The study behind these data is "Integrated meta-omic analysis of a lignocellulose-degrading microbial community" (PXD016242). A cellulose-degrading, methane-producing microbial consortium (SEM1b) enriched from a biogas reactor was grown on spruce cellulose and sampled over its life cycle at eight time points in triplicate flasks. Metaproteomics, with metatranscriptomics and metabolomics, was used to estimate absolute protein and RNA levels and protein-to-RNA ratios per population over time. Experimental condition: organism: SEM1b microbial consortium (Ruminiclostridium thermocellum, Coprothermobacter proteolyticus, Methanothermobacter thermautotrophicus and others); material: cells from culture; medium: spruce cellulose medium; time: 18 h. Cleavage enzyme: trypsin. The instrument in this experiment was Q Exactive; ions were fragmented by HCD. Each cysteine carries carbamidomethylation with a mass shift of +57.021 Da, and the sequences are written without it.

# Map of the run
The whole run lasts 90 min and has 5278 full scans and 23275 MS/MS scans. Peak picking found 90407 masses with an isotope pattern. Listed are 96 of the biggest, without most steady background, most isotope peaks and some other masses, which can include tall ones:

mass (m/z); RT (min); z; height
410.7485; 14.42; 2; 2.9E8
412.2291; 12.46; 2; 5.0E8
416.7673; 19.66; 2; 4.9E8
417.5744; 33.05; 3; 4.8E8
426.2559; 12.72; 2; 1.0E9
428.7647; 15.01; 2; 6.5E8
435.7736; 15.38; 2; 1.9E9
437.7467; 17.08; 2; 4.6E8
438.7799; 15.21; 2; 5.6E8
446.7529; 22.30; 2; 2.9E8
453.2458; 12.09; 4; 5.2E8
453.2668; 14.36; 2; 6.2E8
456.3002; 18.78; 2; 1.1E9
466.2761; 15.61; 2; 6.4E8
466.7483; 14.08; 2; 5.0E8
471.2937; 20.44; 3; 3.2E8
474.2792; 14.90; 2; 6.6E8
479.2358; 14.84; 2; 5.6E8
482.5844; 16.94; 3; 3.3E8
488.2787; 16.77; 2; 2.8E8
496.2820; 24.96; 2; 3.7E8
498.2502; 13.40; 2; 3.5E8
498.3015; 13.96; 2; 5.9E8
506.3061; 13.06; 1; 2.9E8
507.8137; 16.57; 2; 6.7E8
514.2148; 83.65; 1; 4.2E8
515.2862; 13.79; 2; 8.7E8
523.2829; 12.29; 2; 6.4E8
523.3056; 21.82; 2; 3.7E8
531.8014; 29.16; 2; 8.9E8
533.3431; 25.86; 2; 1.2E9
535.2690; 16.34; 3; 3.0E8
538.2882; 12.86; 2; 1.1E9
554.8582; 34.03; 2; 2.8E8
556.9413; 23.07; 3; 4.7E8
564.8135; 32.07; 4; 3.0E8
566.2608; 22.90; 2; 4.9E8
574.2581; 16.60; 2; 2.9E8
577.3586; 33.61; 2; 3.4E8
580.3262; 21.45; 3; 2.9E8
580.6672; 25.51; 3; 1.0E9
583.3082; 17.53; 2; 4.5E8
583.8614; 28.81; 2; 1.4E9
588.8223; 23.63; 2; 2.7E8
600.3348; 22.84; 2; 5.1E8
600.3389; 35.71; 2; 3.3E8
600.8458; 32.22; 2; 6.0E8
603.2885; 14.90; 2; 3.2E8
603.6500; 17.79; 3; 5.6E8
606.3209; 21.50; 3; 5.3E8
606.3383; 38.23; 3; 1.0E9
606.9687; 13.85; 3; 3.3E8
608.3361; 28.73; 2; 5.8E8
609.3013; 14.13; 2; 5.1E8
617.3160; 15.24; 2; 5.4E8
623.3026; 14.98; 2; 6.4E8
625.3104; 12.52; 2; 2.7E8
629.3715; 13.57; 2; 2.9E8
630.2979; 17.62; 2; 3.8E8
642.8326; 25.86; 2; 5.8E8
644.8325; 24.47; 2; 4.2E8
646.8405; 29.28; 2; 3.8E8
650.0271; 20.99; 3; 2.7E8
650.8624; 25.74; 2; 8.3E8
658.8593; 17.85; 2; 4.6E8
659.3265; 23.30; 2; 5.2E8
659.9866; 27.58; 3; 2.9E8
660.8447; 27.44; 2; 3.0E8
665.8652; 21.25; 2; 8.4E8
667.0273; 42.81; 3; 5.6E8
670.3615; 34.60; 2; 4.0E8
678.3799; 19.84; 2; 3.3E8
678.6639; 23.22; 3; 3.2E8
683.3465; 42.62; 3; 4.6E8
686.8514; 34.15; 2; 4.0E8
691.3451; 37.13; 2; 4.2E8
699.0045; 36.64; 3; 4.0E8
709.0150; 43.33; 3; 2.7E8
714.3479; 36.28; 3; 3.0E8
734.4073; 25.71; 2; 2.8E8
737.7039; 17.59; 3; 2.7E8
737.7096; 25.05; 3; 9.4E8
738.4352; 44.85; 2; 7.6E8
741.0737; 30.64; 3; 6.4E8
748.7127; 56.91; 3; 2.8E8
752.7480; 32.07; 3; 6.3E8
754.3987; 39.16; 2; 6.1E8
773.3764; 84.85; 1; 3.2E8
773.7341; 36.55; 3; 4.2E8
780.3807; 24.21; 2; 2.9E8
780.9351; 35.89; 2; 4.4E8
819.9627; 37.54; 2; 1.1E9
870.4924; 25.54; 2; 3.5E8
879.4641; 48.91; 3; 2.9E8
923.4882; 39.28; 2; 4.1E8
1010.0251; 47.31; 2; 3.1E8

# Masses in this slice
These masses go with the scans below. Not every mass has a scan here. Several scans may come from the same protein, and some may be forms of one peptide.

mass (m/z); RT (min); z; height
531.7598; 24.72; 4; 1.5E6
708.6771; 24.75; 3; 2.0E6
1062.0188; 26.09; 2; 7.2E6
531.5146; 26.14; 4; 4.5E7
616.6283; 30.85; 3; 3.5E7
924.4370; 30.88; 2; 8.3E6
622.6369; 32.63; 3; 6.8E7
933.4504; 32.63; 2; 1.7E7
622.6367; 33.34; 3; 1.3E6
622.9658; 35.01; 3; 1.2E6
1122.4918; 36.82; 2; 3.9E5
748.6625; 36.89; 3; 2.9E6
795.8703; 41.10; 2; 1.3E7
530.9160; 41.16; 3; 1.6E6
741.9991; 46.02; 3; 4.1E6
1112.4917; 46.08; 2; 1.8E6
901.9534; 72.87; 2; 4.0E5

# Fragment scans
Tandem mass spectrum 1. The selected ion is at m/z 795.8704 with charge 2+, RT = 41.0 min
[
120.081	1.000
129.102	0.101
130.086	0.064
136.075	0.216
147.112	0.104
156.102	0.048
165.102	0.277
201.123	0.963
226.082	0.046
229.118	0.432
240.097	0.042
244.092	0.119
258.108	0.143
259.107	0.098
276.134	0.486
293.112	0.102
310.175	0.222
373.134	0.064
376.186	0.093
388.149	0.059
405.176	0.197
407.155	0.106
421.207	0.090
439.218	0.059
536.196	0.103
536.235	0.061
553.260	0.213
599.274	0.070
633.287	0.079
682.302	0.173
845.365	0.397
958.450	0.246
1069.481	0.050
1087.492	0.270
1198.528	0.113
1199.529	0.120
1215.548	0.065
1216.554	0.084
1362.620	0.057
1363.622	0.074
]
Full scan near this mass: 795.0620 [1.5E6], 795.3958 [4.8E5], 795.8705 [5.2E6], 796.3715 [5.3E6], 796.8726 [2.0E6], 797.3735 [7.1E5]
Peptide: DIFQEIYENEYK (confident, 99%)
Protein: Isocitrate dehydrogenase [NADP] (Cthe_0285, A3DC45, Acetivibrio thermocellus)
Peak assignments:
120.081 imm(F)
129.102 y(1)-H2O
130.086 y(1)-NH3
136.075 imm(Y)
147.112 y(1)
201.123 a(2)
226.082 int(EN-H2O)
229.118 b(2)
240.097 int(QE-H2O)
244.092 int(EN)
258.108 int(QE)
276.134 int(FQ)
293.112 int(YE)
310.175 y(2)
373.134 int(ENE)
376.186 b(3)
405.176 int(FQE)
407.155 int(YEN)
421.207 y(3)-H2O
439.218 y(3)
536.196 int(YENE)
536.235 y(4)-NH3
553.260 y(4)
599.274 y(9)-H2O^2
633.287 b(5)
682.302 y(5)
845.365 y(6)
958.450 y(7)
1069.481 y(8)-H2O
1087.492 y(8)
1198.528 y(9)-NH3
1199.529 y(9)-NH3 iso1
1215.548 y(9)
1216.554 y(9) iso1
1362.620 y(10)
1363.622 y(10) iso1

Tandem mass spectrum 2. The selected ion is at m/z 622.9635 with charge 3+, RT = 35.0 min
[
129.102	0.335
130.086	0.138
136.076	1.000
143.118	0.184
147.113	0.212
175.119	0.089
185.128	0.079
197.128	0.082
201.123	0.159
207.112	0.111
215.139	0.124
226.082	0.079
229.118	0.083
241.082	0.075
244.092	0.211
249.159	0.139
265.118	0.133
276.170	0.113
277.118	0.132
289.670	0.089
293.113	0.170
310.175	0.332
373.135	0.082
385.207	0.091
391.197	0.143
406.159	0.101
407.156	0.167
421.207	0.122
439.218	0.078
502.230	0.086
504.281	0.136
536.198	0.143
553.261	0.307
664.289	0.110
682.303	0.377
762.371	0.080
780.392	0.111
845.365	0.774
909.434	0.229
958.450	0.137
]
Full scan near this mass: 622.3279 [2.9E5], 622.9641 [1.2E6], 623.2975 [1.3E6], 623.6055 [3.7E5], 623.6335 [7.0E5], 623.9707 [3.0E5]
Against scan 1, this peptide measures about 276.14 Da heavier. Recurring here: that scan's y(1), y(2), y(3), y(4), y(5), y(6) and y(7). Shifted by that mass: that scan's b(5) to 909.434 (b(7) here).
Peptide: FKDIFQ(+0.98)EIYENEYK (confident, 98%)
Protein: Isocitrate dehydrogenase [NADP] (Cthe_0285, A3DC45, Acetivibrio thermocellus)
Peak assignments:
129.102 y(1)-H2O
130.086 y(1)-NH3
136.076 imm(Y)
147.113 y(1)
201.123 int(DI-CO)
226.082 int(EN-H2O)
229.118 int(DI)
244.092 int(EN)
265.118 int(YE-CO)
276.170 b(2)
277.118 int(FQ(+0.98))
293.113 int(YE)
310.175 y(2)
373.135 int(ENE)
391.197 b(3)
406.159 int(FQ(+0.98)E)
407.156 int(YEN)
421.207 y(3)-H2O
439.218 y(3)
504.281 b(4)
536.198 int(YENE)
553.261 y(4)
664.289 y(5)-H2O
682.303 y(5)
780.392 b(6)
845.365 y(6)
909.434 b(7)
958.450 y(7)

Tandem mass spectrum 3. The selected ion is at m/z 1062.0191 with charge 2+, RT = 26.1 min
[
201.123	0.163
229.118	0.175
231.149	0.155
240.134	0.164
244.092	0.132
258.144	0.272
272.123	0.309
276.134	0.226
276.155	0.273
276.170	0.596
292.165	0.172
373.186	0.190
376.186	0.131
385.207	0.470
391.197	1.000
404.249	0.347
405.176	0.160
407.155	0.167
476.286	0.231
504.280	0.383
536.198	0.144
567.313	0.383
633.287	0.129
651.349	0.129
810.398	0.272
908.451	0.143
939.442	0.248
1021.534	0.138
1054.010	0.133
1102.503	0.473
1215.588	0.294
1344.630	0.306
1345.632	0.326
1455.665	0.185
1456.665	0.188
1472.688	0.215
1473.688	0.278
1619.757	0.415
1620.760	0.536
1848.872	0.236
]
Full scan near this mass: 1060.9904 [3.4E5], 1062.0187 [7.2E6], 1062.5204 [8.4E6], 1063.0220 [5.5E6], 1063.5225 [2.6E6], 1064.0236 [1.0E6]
Relative to scan 2, the neutral mass is about 256.15 Da heavier. The peaks in common include that scan's b(2), b(3) and b(4).
Peptide: FKDIFQEIYENEYKEK (confident, 99%)
Protein: Isocitrate dehydrogenase [NADP] (Cthe_0285, A3DC45, Acetivibrio thermocellus)
Peak assignments:
201.123 int(DI-CO)
229.118 int(DI)
244.092 int(EN)
258.144 y(2)-H2O
276.134 int(FQ)
276.155 y(2)
276.170 b(2)
292.165 int(YK)
373.186 b(3)-H2O
376.186 int(DIF)
391.197 b(3)
404.249 y(3)
405.176 int(FQE)
407.155 int(YEN)
476.286 a(4)
504.280 b(4)
536.198 int(YENE)
567.313 y(4)
651.349 b(5)
810.398 y(6)
908.451 b(7)
939.442 y(7)
1021.534 b(8)
1102.503 y(8)
1215.588 y(9)
1344.630 y(10)
1345.632 y(10) iso1
1455.665 y(11)-NH3
1456.665 y(11)-NH3 iso1
1472.688 y(11)
1473.688 y(11) iso1
1619.757 y(12)
1620.760 y(12) iso1

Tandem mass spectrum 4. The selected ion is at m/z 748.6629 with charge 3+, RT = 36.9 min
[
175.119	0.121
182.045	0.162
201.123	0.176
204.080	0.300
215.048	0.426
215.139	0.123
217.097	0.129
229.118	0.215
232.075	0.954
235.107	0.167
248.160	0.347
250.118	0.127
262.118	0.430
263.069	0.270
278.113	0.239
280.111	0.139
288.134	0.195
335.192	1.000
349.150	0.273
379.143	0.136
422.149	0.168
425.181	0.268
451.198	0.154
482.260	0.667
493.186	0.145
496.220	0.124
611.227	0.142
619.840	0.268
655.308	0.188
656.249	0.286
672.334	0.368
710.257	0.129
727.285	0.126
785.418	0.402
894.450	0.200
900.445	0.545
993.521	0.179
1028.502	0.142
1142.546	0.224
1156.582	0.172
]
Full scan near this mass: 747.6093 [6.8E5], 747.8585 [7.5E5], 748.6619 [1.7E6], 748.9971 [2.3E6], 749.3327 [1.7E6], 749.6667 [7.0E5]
Peptide: ACFNYALDM(+15.99)NQDLW(+3.99)FSTK (fairly confident, 90%)
Protein: Isocitrate dehydrogenase [NADP] (Cthe_0285, A3DC45, Acetivibrio thermocellus)
Peak assignments:
201.123 int(LD-CO)
204.080 a(2)
229.118 int(LD)
232.075 b(2)
235.107 int(YA)
248.160 y(2)
250.118 int(NY-CO)
262.118 int(FN)
263.069 int(DM(+15.99))
278.113 int(NY)
335.192 y(3)
349.150 int(NYA)
379.143 b(3)
422.149 int(CFN)
425.181 int(FNY)
482.260 y(4)
493.186 b(4)
496.220 int(FNYA)
655.308 y(5)-NH3
656.249 b(5)
672.334 y(5)
710.257 b(6)-NH3
727.285 b(6)
785.418 y(6)
900.445 y(7)
1028.502 y(8)
1142.546 y(9)

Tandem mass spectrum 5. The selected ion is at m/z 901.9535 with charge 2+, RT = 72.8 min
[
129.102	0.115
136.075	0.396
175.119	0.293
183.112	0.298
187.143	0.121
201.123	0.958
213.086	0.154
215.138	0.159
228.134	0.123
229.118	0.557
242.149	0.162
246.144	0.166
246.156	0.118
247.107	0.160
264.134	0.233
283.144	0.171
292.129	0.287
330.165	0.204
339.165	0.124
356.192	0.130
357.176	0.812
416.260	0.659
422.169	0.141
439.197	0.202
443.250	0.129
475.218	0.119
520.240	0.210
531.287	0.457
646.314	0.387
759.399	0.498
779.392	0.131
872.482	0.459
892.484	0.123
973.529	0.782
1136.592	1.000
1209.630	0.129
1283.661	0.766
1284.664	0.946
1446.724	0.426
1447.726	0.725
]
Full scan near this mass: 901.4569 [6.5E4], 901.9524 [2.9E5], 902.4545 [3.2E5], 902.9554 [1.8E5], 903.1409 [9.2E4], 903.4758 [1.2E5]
Peptide: N(+0.98)LQYFYTLIDDAVAR (leaning, 70%); NLQ(+0.98)YFYTLIDDAVAR (doubtful, 25%)
Same sequence; the site is what is uncertain.
Protein: Isocitrate dehydrogenase [NADP] (Cthe_0285, A3DC45, Acetivibrio thermocellus)
Peak assignments, taking the likeliest candidate:
136.075 imm(Y)
175.119 y(1)
187.143 int(TL-CO)
201.123 a(2)
215.138 int(TL)
229.118 b(2)
242.149 int(LQ)
246.156 y(2)
264.134 int(QY-CO)
292.129 int(QY)
339.165 b(3)-H2O
357.176 b(3)
416.260 y(4)
439.197 int(QYF)
443.250 int(TLID)
520.240 b(4)
531.287 y(5)
646.314 y(6)
759.399 y(7)
872.482 y(8)
973.529 y(9)
1136.592 y(10)
1283.661 y(11)
1284.664 y(11) iso1
1446.724 y(12)
1447.726 y(12) iso1

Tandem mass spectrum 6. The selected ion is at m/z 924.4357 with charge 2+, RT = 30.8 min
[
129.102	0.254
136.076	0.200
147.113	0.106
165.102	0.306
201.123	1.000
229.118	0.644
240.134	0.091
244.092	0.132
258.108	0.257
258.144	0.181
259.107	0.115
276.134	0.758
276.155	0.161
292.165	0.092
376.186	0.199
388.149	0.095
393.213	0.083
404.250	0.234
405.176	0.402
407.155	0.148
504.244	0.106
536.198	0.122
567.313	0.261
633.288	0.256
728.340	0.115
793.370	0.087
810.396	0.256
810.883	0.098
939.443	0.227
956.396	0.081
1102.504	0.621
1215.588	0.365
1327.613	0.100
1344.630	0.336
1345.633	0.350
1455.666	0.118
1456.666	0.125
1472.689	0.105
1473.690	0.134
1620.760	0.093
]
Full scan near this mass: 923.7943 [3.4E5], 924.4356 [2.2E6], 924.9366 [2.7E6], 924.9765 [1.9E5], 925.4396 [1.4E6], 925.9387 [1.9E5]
Compared with scan 1, this peptide measures about 257.13 Da heavier. Shared peaks include scan 1's b(2), b(3), b(5) and y(1). Shifted by that mass: that scan's y(2) to 567.313 (y(4) here), y(4) to 810.396 (y(6) here), y(5) to 939.443 (y(7) here), y(6) to 1102.504 (y(8) here), y(7) to 1215.588 (y(9) here).
Peptide: DIFQEIYENEYKEK (confident, 99%)
Protein: Isocitrate dehydrogenase [NADP] (Cthe_0285, A3DC45, Acetivibrio thermocellus)
Peak assignments:
129.102 y(1)-H2O
136.076 imm(Y)
147.113 y(1)
201.123 a(2)
229.118 b(2)
244.092 int(EN)
258.108 int(QE)
258.144 y(2)-H2O
276.134 int(FQ)
276.155 y(2)
292.165 int(YK)
376.186 b(3)
404.250 y(3)
405.176 int(FQE)
407.155 int(YEN)
504.244 b(4)
536.198 int(YENE)
567.313 y(4)
633.288 b(5)
728.340 y(11)-NH3^2
793.370 y(6)-NH3
810.396 y(6)
939.443 y(7)
1102.504 y(8)
1215.588 y(9)
1327.613 y(10)-NH3
1344.630 y(10)
1345.633 y(10) iso1
1455.666 y(11)-NH3
1456.666 y(11)-NH3 iso1
1472.689 y(11)
1473.690 y(11) iso1

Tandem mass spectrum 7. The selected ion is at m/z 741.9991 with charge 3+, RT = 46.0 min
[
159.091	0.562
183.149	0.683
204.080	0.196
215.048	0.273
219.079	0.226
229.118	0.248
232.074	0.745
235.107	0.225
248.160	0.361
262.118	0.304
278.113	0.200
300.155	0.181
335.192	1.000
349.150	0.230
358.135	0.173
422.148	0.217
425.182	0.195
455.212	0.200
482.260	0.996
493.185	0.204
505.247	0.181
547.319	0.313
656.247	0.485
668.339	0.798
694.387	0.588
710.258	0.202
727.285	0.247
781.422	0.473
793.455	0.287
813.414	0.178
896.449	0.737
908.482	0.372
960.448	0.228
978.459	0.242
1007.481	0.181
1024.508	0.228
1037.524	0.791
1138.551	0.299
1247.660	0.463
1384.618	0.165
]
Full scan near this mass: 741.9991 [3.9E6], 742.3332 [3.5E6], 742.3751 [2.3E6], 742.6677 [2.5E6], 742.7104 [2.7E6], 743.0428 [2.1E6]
Relative to scan 4, the neutral mass is about 19.99 Da lighter. Recurring here: scan 4's b(2), b(4), b(5), b(6), y(2), y(3) and y(4).
Peptide: ACFNYALDMNQDLWFSTK (confident, 99%)
Protein: Isocitrate dehydrogenase [NADP] (Cthe_0285, A3DC45, Acetivibrio thermocellus)
Peak assignments:
159.091 imm(W)
204.080 a(2)
229.118 int(LD)
232.074 b(2)
235.107 int(YA)
248.160 y(2)
262.118 int(FN)
278.113 int(NY)
300.155 int(ALD)
335.192 y(3)
349.150 int(NYA)
358.135 int(NQD)
422.148 int(CFN)
425.182 int(FNY)
482.260 y(4)
493.185 b(4)
656.247 b(5)
668.339 y(5)
710.258 b(6)-NH3
727.285 b(6)
781.422 y(6)
896.449 y(7)
1007.481 y(8)-NH3
1024.508 y(8)
1138.551 y(9)
1384.618 y(11)

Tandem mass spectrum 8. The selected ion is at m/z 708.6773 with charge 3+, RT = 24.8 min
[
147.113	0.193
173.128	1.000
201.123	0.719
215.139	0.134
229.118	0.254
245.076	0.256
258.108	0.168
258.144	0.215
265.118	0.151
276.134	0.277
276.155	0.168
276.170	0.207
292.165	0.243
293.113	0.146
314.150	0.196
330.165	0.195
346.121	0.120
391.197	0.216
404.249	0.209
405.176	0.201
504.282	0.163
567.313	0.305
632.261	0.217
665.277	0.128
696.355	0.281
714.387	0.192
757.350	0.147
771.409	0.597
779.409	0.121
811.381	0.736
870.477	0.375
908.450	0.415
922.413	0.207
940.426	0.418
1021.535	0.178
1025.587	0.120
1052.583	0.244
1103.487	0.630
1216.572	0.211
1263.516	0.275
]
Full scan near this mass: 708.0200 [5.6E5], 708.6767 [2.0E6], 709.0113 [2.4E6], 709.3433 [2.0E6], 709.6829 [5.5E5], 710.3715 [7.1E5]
Relative to scan 3, the neutral mass is about 0.99 Da heavier. The peaks in common include scan 3's b(2), b(3), b(4), b(7), b(8), y(2), y(3) and y(4). Shifted by that mass: that scan's y(6) to 811.381, y(7) to 940.426, y(8) to 1103.487, y(9) to 1216.572.
Peptide: FKDIFQEIYEN(+0.98)EYKEK (confident, 99%)
Protein: Isocitrate dehydrogenase [NADP] (Cthe_0285, A3DC45, Acetivibrio thermocellus)
Peak assignments:
147.113 y(1)
201.123 int(DI-CO)
229.118 int(DI)
245.076 int(EN(+0.98))
258.108 int(QE)
258.144 y(2)-H2O
265.118 int(YE-CO)
276.134 int(FQ)
276.155 y(2)
276.170 b(2)
292.165 int(YK)
293.113 int(YE)
391.197 b(3)
404.249 y(3)
405.176 int(FQE)
504.282 b(4)
567.313 y(4)
696.355 y(5)
779.409 b(6)
811.381 y(6)
908.450 b(7)
922.413 y(7)-H2O
940.426 y(7)
1021.535 b(8)
1103.487 y(8)
1216.572 y(9)

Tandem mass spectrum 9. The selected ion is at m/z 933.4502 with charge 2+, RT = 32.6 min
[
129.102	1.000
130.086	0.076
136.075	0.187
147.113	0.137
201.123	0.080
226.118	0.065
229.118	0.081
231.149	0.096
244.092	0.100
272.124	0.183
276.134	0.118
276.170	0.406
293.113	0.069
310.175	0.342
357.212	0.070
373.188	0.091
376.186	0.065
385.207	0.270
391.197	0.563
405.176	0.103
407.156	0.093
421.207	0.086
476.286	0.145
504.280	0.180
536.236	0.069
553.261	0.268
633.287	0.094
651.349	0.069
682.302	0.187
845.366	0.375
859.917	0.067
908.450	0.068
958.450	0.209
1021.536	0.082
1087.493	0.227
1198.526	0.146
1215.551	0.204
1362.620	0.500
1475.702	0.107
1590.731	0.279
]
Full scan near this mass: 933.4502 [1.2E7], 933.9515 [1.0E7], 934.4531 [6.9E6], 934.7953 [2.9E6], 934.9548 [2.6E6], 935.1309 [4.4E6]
Against scan 2, the neutral mass is about 0.98 Da lighter. Recurring here: that scan's b(3), b(4), y(1), y(2), y(4), y(5), y(6) and y(7). Moved by the same mass: scan 2's b(7) to 908.450.
Peptide: FKDIFQEIYENEYK (confident, 99%)
Protein: Isocitrate dehydrogenase [NADP] (Cthe_0285, A3DC45, Acetivibrio thermocellus)
Peak assignments:
129.102 y(1)-H2O
130.086 y(1)-NH3
136.075 imm(Y)
147.113 y(1)
201.123 int(DI-CO)
229.118 int(DI)
244.092 int(EN)
276.134 int(FQ)
276.170 b(2)
293.113 int(YE)
310.175 y(2)
357.212 int(KDI)
373.188 b(3)-H2O
376.186 int(DIF)
391.197 b(3)
405.176 int(FQE)
407.156 int(YEN)
421.207 y(3)-H2O
476.286 a(4)
504.280 b(4)
536.236 y(4)-NH3
553.261 y(4)
651.349 b(5)
682.302 y(5)
845.366 y(6)
859.917 y(13)^2
908.450 b(7)
958.450 y(7)
1021.536 b(8)
1087.493 y(8)
1198.526 y(9)-NH3
1215.551 y(9)
1362.620 y(10)
1475.702 y(11)
1590.731 y(12)

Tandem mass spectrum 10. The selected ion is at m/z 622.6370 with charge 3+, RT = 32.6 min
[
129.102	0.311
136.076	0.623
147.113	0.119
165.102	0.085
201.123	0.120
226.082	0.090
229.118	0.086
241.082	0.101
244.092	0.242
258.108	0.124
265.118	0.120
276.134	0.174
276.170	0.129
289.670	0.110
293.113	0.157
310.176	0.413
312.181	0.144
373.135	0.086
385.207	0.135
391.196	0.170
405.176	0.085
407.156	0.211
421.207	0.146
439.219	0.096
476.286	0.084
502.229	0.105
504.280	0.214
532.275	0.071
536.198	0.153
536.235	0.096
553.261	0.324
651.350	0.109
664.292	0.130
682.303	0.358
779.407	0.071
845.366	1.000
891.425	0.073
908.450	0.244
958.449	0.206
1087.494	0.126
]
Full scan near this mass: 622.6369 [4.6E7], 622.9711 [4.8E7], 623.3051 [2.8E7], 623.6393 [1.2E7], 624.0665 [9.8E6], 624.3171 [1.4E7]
The same neutral mass as scan 9, in a different charge state and at about the same time. The peaks in common include scan 9's b(7), y(1), y(2), y(4), y(5), y(6), y(7) and y(8).
Peptide: FKDIFQEIYENEYK (confident, 99%)
Protein: Isocitrate dehydrogenase [NADP] (Cthe_0285, A3DC45, Acetivibrio thermocellus)
Peak assignments:
129.102 y(1)-H2O
136.076 imm(Y)
147.113 y(1)
201.123 int(DI-CO)
226.082 int(EN-H2O)
229.118 int(DI)
244.092 int(EN)
258.108 int(QE)
265.118 int(YE-CO)
276.134 int(FQ)
276.170 b(2)
293.113 int(YE)
310.176 y(2)
373.135 int(ENE)
391.196 b(3)
405.176 int(FQE)
407.156 int(YEN)
421.207 y(3)-H2O
439.219 y(3)
476.286 a(4)
504.280 b(4)
536.198 int(YENE)
536.235 y(4)-NH3
553.261 y(4)
651.350 b(5)
664.292 y(5)-H2O
682.303 y(5)
779.407 b(6)
845.366 y(6)
891.425 b(7)-NH3
908.450 b(7)
958.449 y(7)
1087.494 y(8)

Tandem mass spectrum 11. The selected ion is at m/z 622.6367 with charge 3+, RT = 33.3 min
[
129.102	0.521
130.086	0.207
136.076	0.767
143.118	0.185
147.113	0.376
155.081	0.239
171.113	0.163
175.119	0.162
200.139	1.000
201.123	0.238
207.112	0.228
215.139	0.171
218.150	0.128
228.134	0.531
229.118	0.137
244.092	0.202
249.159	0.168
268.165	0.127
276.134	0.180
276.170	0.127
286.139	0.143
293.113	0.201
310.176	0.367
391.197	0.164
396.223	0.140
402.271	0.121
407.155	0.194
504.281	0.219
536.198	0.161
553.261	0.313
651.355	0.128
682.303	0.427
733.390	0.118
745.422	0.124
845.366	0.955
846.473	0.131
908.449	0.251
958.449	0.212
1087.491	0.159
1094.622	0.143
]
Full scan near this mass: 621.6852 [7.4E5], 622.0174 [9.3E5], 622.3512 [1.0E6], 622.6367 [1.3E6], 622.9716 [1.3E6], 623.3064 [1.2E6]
Same precursor as scan 10. Shared peaks include scan 10's b(7), y(1), y(2), y(4), y(5), y(6), y(7) and y(8).
Peptide: FKDIFQEIYENEYK (confident, 99%)
Protein: Isocitrate dehydrogenase [NADP] (Cthe_0285, A3DC45, Acetivibrio thermocellus)
Peak assignments:
129.102 y(1)-H2O
130.086 y(1)-NH3
136.076 imm(Y)
147.113 y(1)
201.123 int(DI-CO)
229.118 int(DI)
244.092 int(EN)
276.134 int(FQ)
276.170 b(2)
293.113 int(YE)
310.176 y(2)
391.197 b(3)
407.155 int(YEN)
504.281 b(4)
536.198 int(YENE)
553.261 y(4)
651.355 b(5)
682.303 y(5)
845.366 y(6)
908.449 b(7)
958.449 y(7)
1087.491 y(8)

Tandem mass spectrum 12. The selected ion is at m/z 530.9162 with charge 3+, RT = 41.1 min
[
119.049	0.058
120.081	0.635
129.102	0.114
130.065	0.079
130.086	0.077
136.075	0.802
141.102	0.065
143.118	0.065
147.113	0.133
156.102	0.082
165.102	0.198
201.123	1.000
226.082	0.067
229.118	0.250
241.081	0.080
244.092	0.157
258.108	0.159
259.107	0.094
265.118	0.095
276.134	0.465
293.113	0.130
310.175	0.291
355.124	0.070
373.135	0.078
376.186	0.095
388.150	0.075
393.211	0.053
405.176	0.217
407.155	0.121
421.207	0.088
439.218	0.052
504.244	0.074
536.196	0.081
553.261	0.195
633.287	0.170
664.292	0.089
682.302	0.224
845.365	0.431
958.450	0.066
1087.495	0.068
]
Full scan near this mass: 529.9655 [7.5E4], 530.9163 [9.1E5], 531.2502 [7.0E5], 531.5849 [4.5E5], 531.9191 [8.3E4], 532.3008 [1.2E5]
The same neutral mass as scan 1, in a different charge state and at about the same time. Recurring here: that scan's y(1), y(2), y(3), y(4), y(5), y(6), y(7) and y(8).
Peptide: DIFQEIYENEYK (confident, 99%)
Protein: Isocitrate dehydrogenase [NADP] (Cthe_0285, A3DC45, Acetivibrio thermocellus)
Peak assignments:
120.081 imm(F)
129.102 y(1)-H2O
130.086 y(1)-NH3
136.075 imm(Y)
147.113 y(1)
201.123 a(2)
226.082 int(EN-H2O)
229.118 b(2)
244.092 int(EN)
258.108 int(QE)
265.118 int(YE-CO)
276.134 int(FQ)
293.113 int(YE)
310.175 y(2)
355.124 int(ENE-H2O)
373.135 int(ENE)
376.186 b(3)
405.176 int(FQE)
407.155 int(YEN)
421.207 y(3)-H2O
439.218 y(3)
504.244 b(4)
536.196 int(YENE)
553.261 y(4)
633.287 b(5)
664.292 y(5)-H2O
682.302 y(5)
845.365 y(6)
958.450 y(7)
1087.495 y(8)

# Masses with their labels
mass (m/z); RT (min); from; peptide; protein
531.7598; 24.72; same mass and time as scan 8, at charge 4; FKDIFQEIYEN(+0.98)EYKEK; Isocitrate dehydrogenase [NADP] (A3DC45)
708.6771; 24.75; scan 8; FKDIFQEIYEN(+0.98)EYKEK; Isocitrate dehydrogenase [NADP] (A3DC45)
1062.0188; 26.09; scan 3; FKDIFQEIYENEYKEK; Isocitrate dehydrogenase [NADP] (A3DC45)
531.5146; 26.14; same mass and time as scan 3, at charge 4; FKDIFQEIYENEYKEK; Isocitrate dehydrogenase [NADP] (A3DC45)
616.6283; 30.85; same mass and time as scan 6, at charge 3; DIFQEIYENEYKEK; Isocitrate dehydrogenase [NADP] (A3DC45)
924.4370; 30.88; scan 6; DIFQEIYENEYKEK; Isocitrate dehydrogenase [NADP] (A3DC45)
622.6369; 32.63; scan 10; FKDIFQEIYENEYK; Isocitrate dehydrogenase [NADP] (A3DC45)
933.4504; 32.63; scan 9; FKDIFQEIYENEYK; Isocitrate dehydrogenase [NADP] (A3DC45)
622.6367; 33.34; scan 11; FKDIFQEIYENEYK; Isocitrate dehydrogenase [NADP] (A3DC45)
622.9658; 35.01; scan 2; FKDIFQ(+0.98)EIYENEYK; Isocitrate dehydrogenase [NADP] (A3DC45)
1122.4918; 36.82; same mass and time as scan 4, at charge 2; ACFNYALDM(+15.99)NQDLW(+3.99)FSTK; Isocitrate dehydrogenase [NADP] (A3DC45)
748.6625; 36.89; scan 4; ACFNYALDM(+15.99)NQDLW(+3.99)FSTK; Isocitrate dehydrogenase [NADP] (A3DC45)
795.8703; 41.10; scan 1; DIFQEIYENEYK; Isocitrate dehydrogenase [NADP] (A3DC45)
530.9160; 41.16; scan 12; DIFQEIYENEYK; Isocitrate dehydrogenase [NADP] (A3DC45)
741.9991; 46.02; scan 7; ACFNYALDMNQDLWFSTK; Isocitrate dehydrogenase [NADP] (A3DC45)
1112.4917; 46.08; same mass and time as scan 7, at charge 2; ACFNYALDMNQDLWFSTK; Isocitrate dehydrogenase [NADP] (A3DC45)
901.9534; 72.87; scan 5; N(+0.98)LQYFYTLIDDAVAR (site uncertain); Isocitrate dehydrogenase [NADP] (A3DC45)

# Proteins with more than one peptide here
- Scans 1, 2, 3, 4, 5, 6, 7, 8, 9, 10, 11 and 12: 6 peptides of Isocitrate dehydrogenase [NADP] (Cthe_0285, A3DC45, Acetivibrio thermocellus). These scans cover residues 193-210, 221-236 and 241-255 of its 402 residues.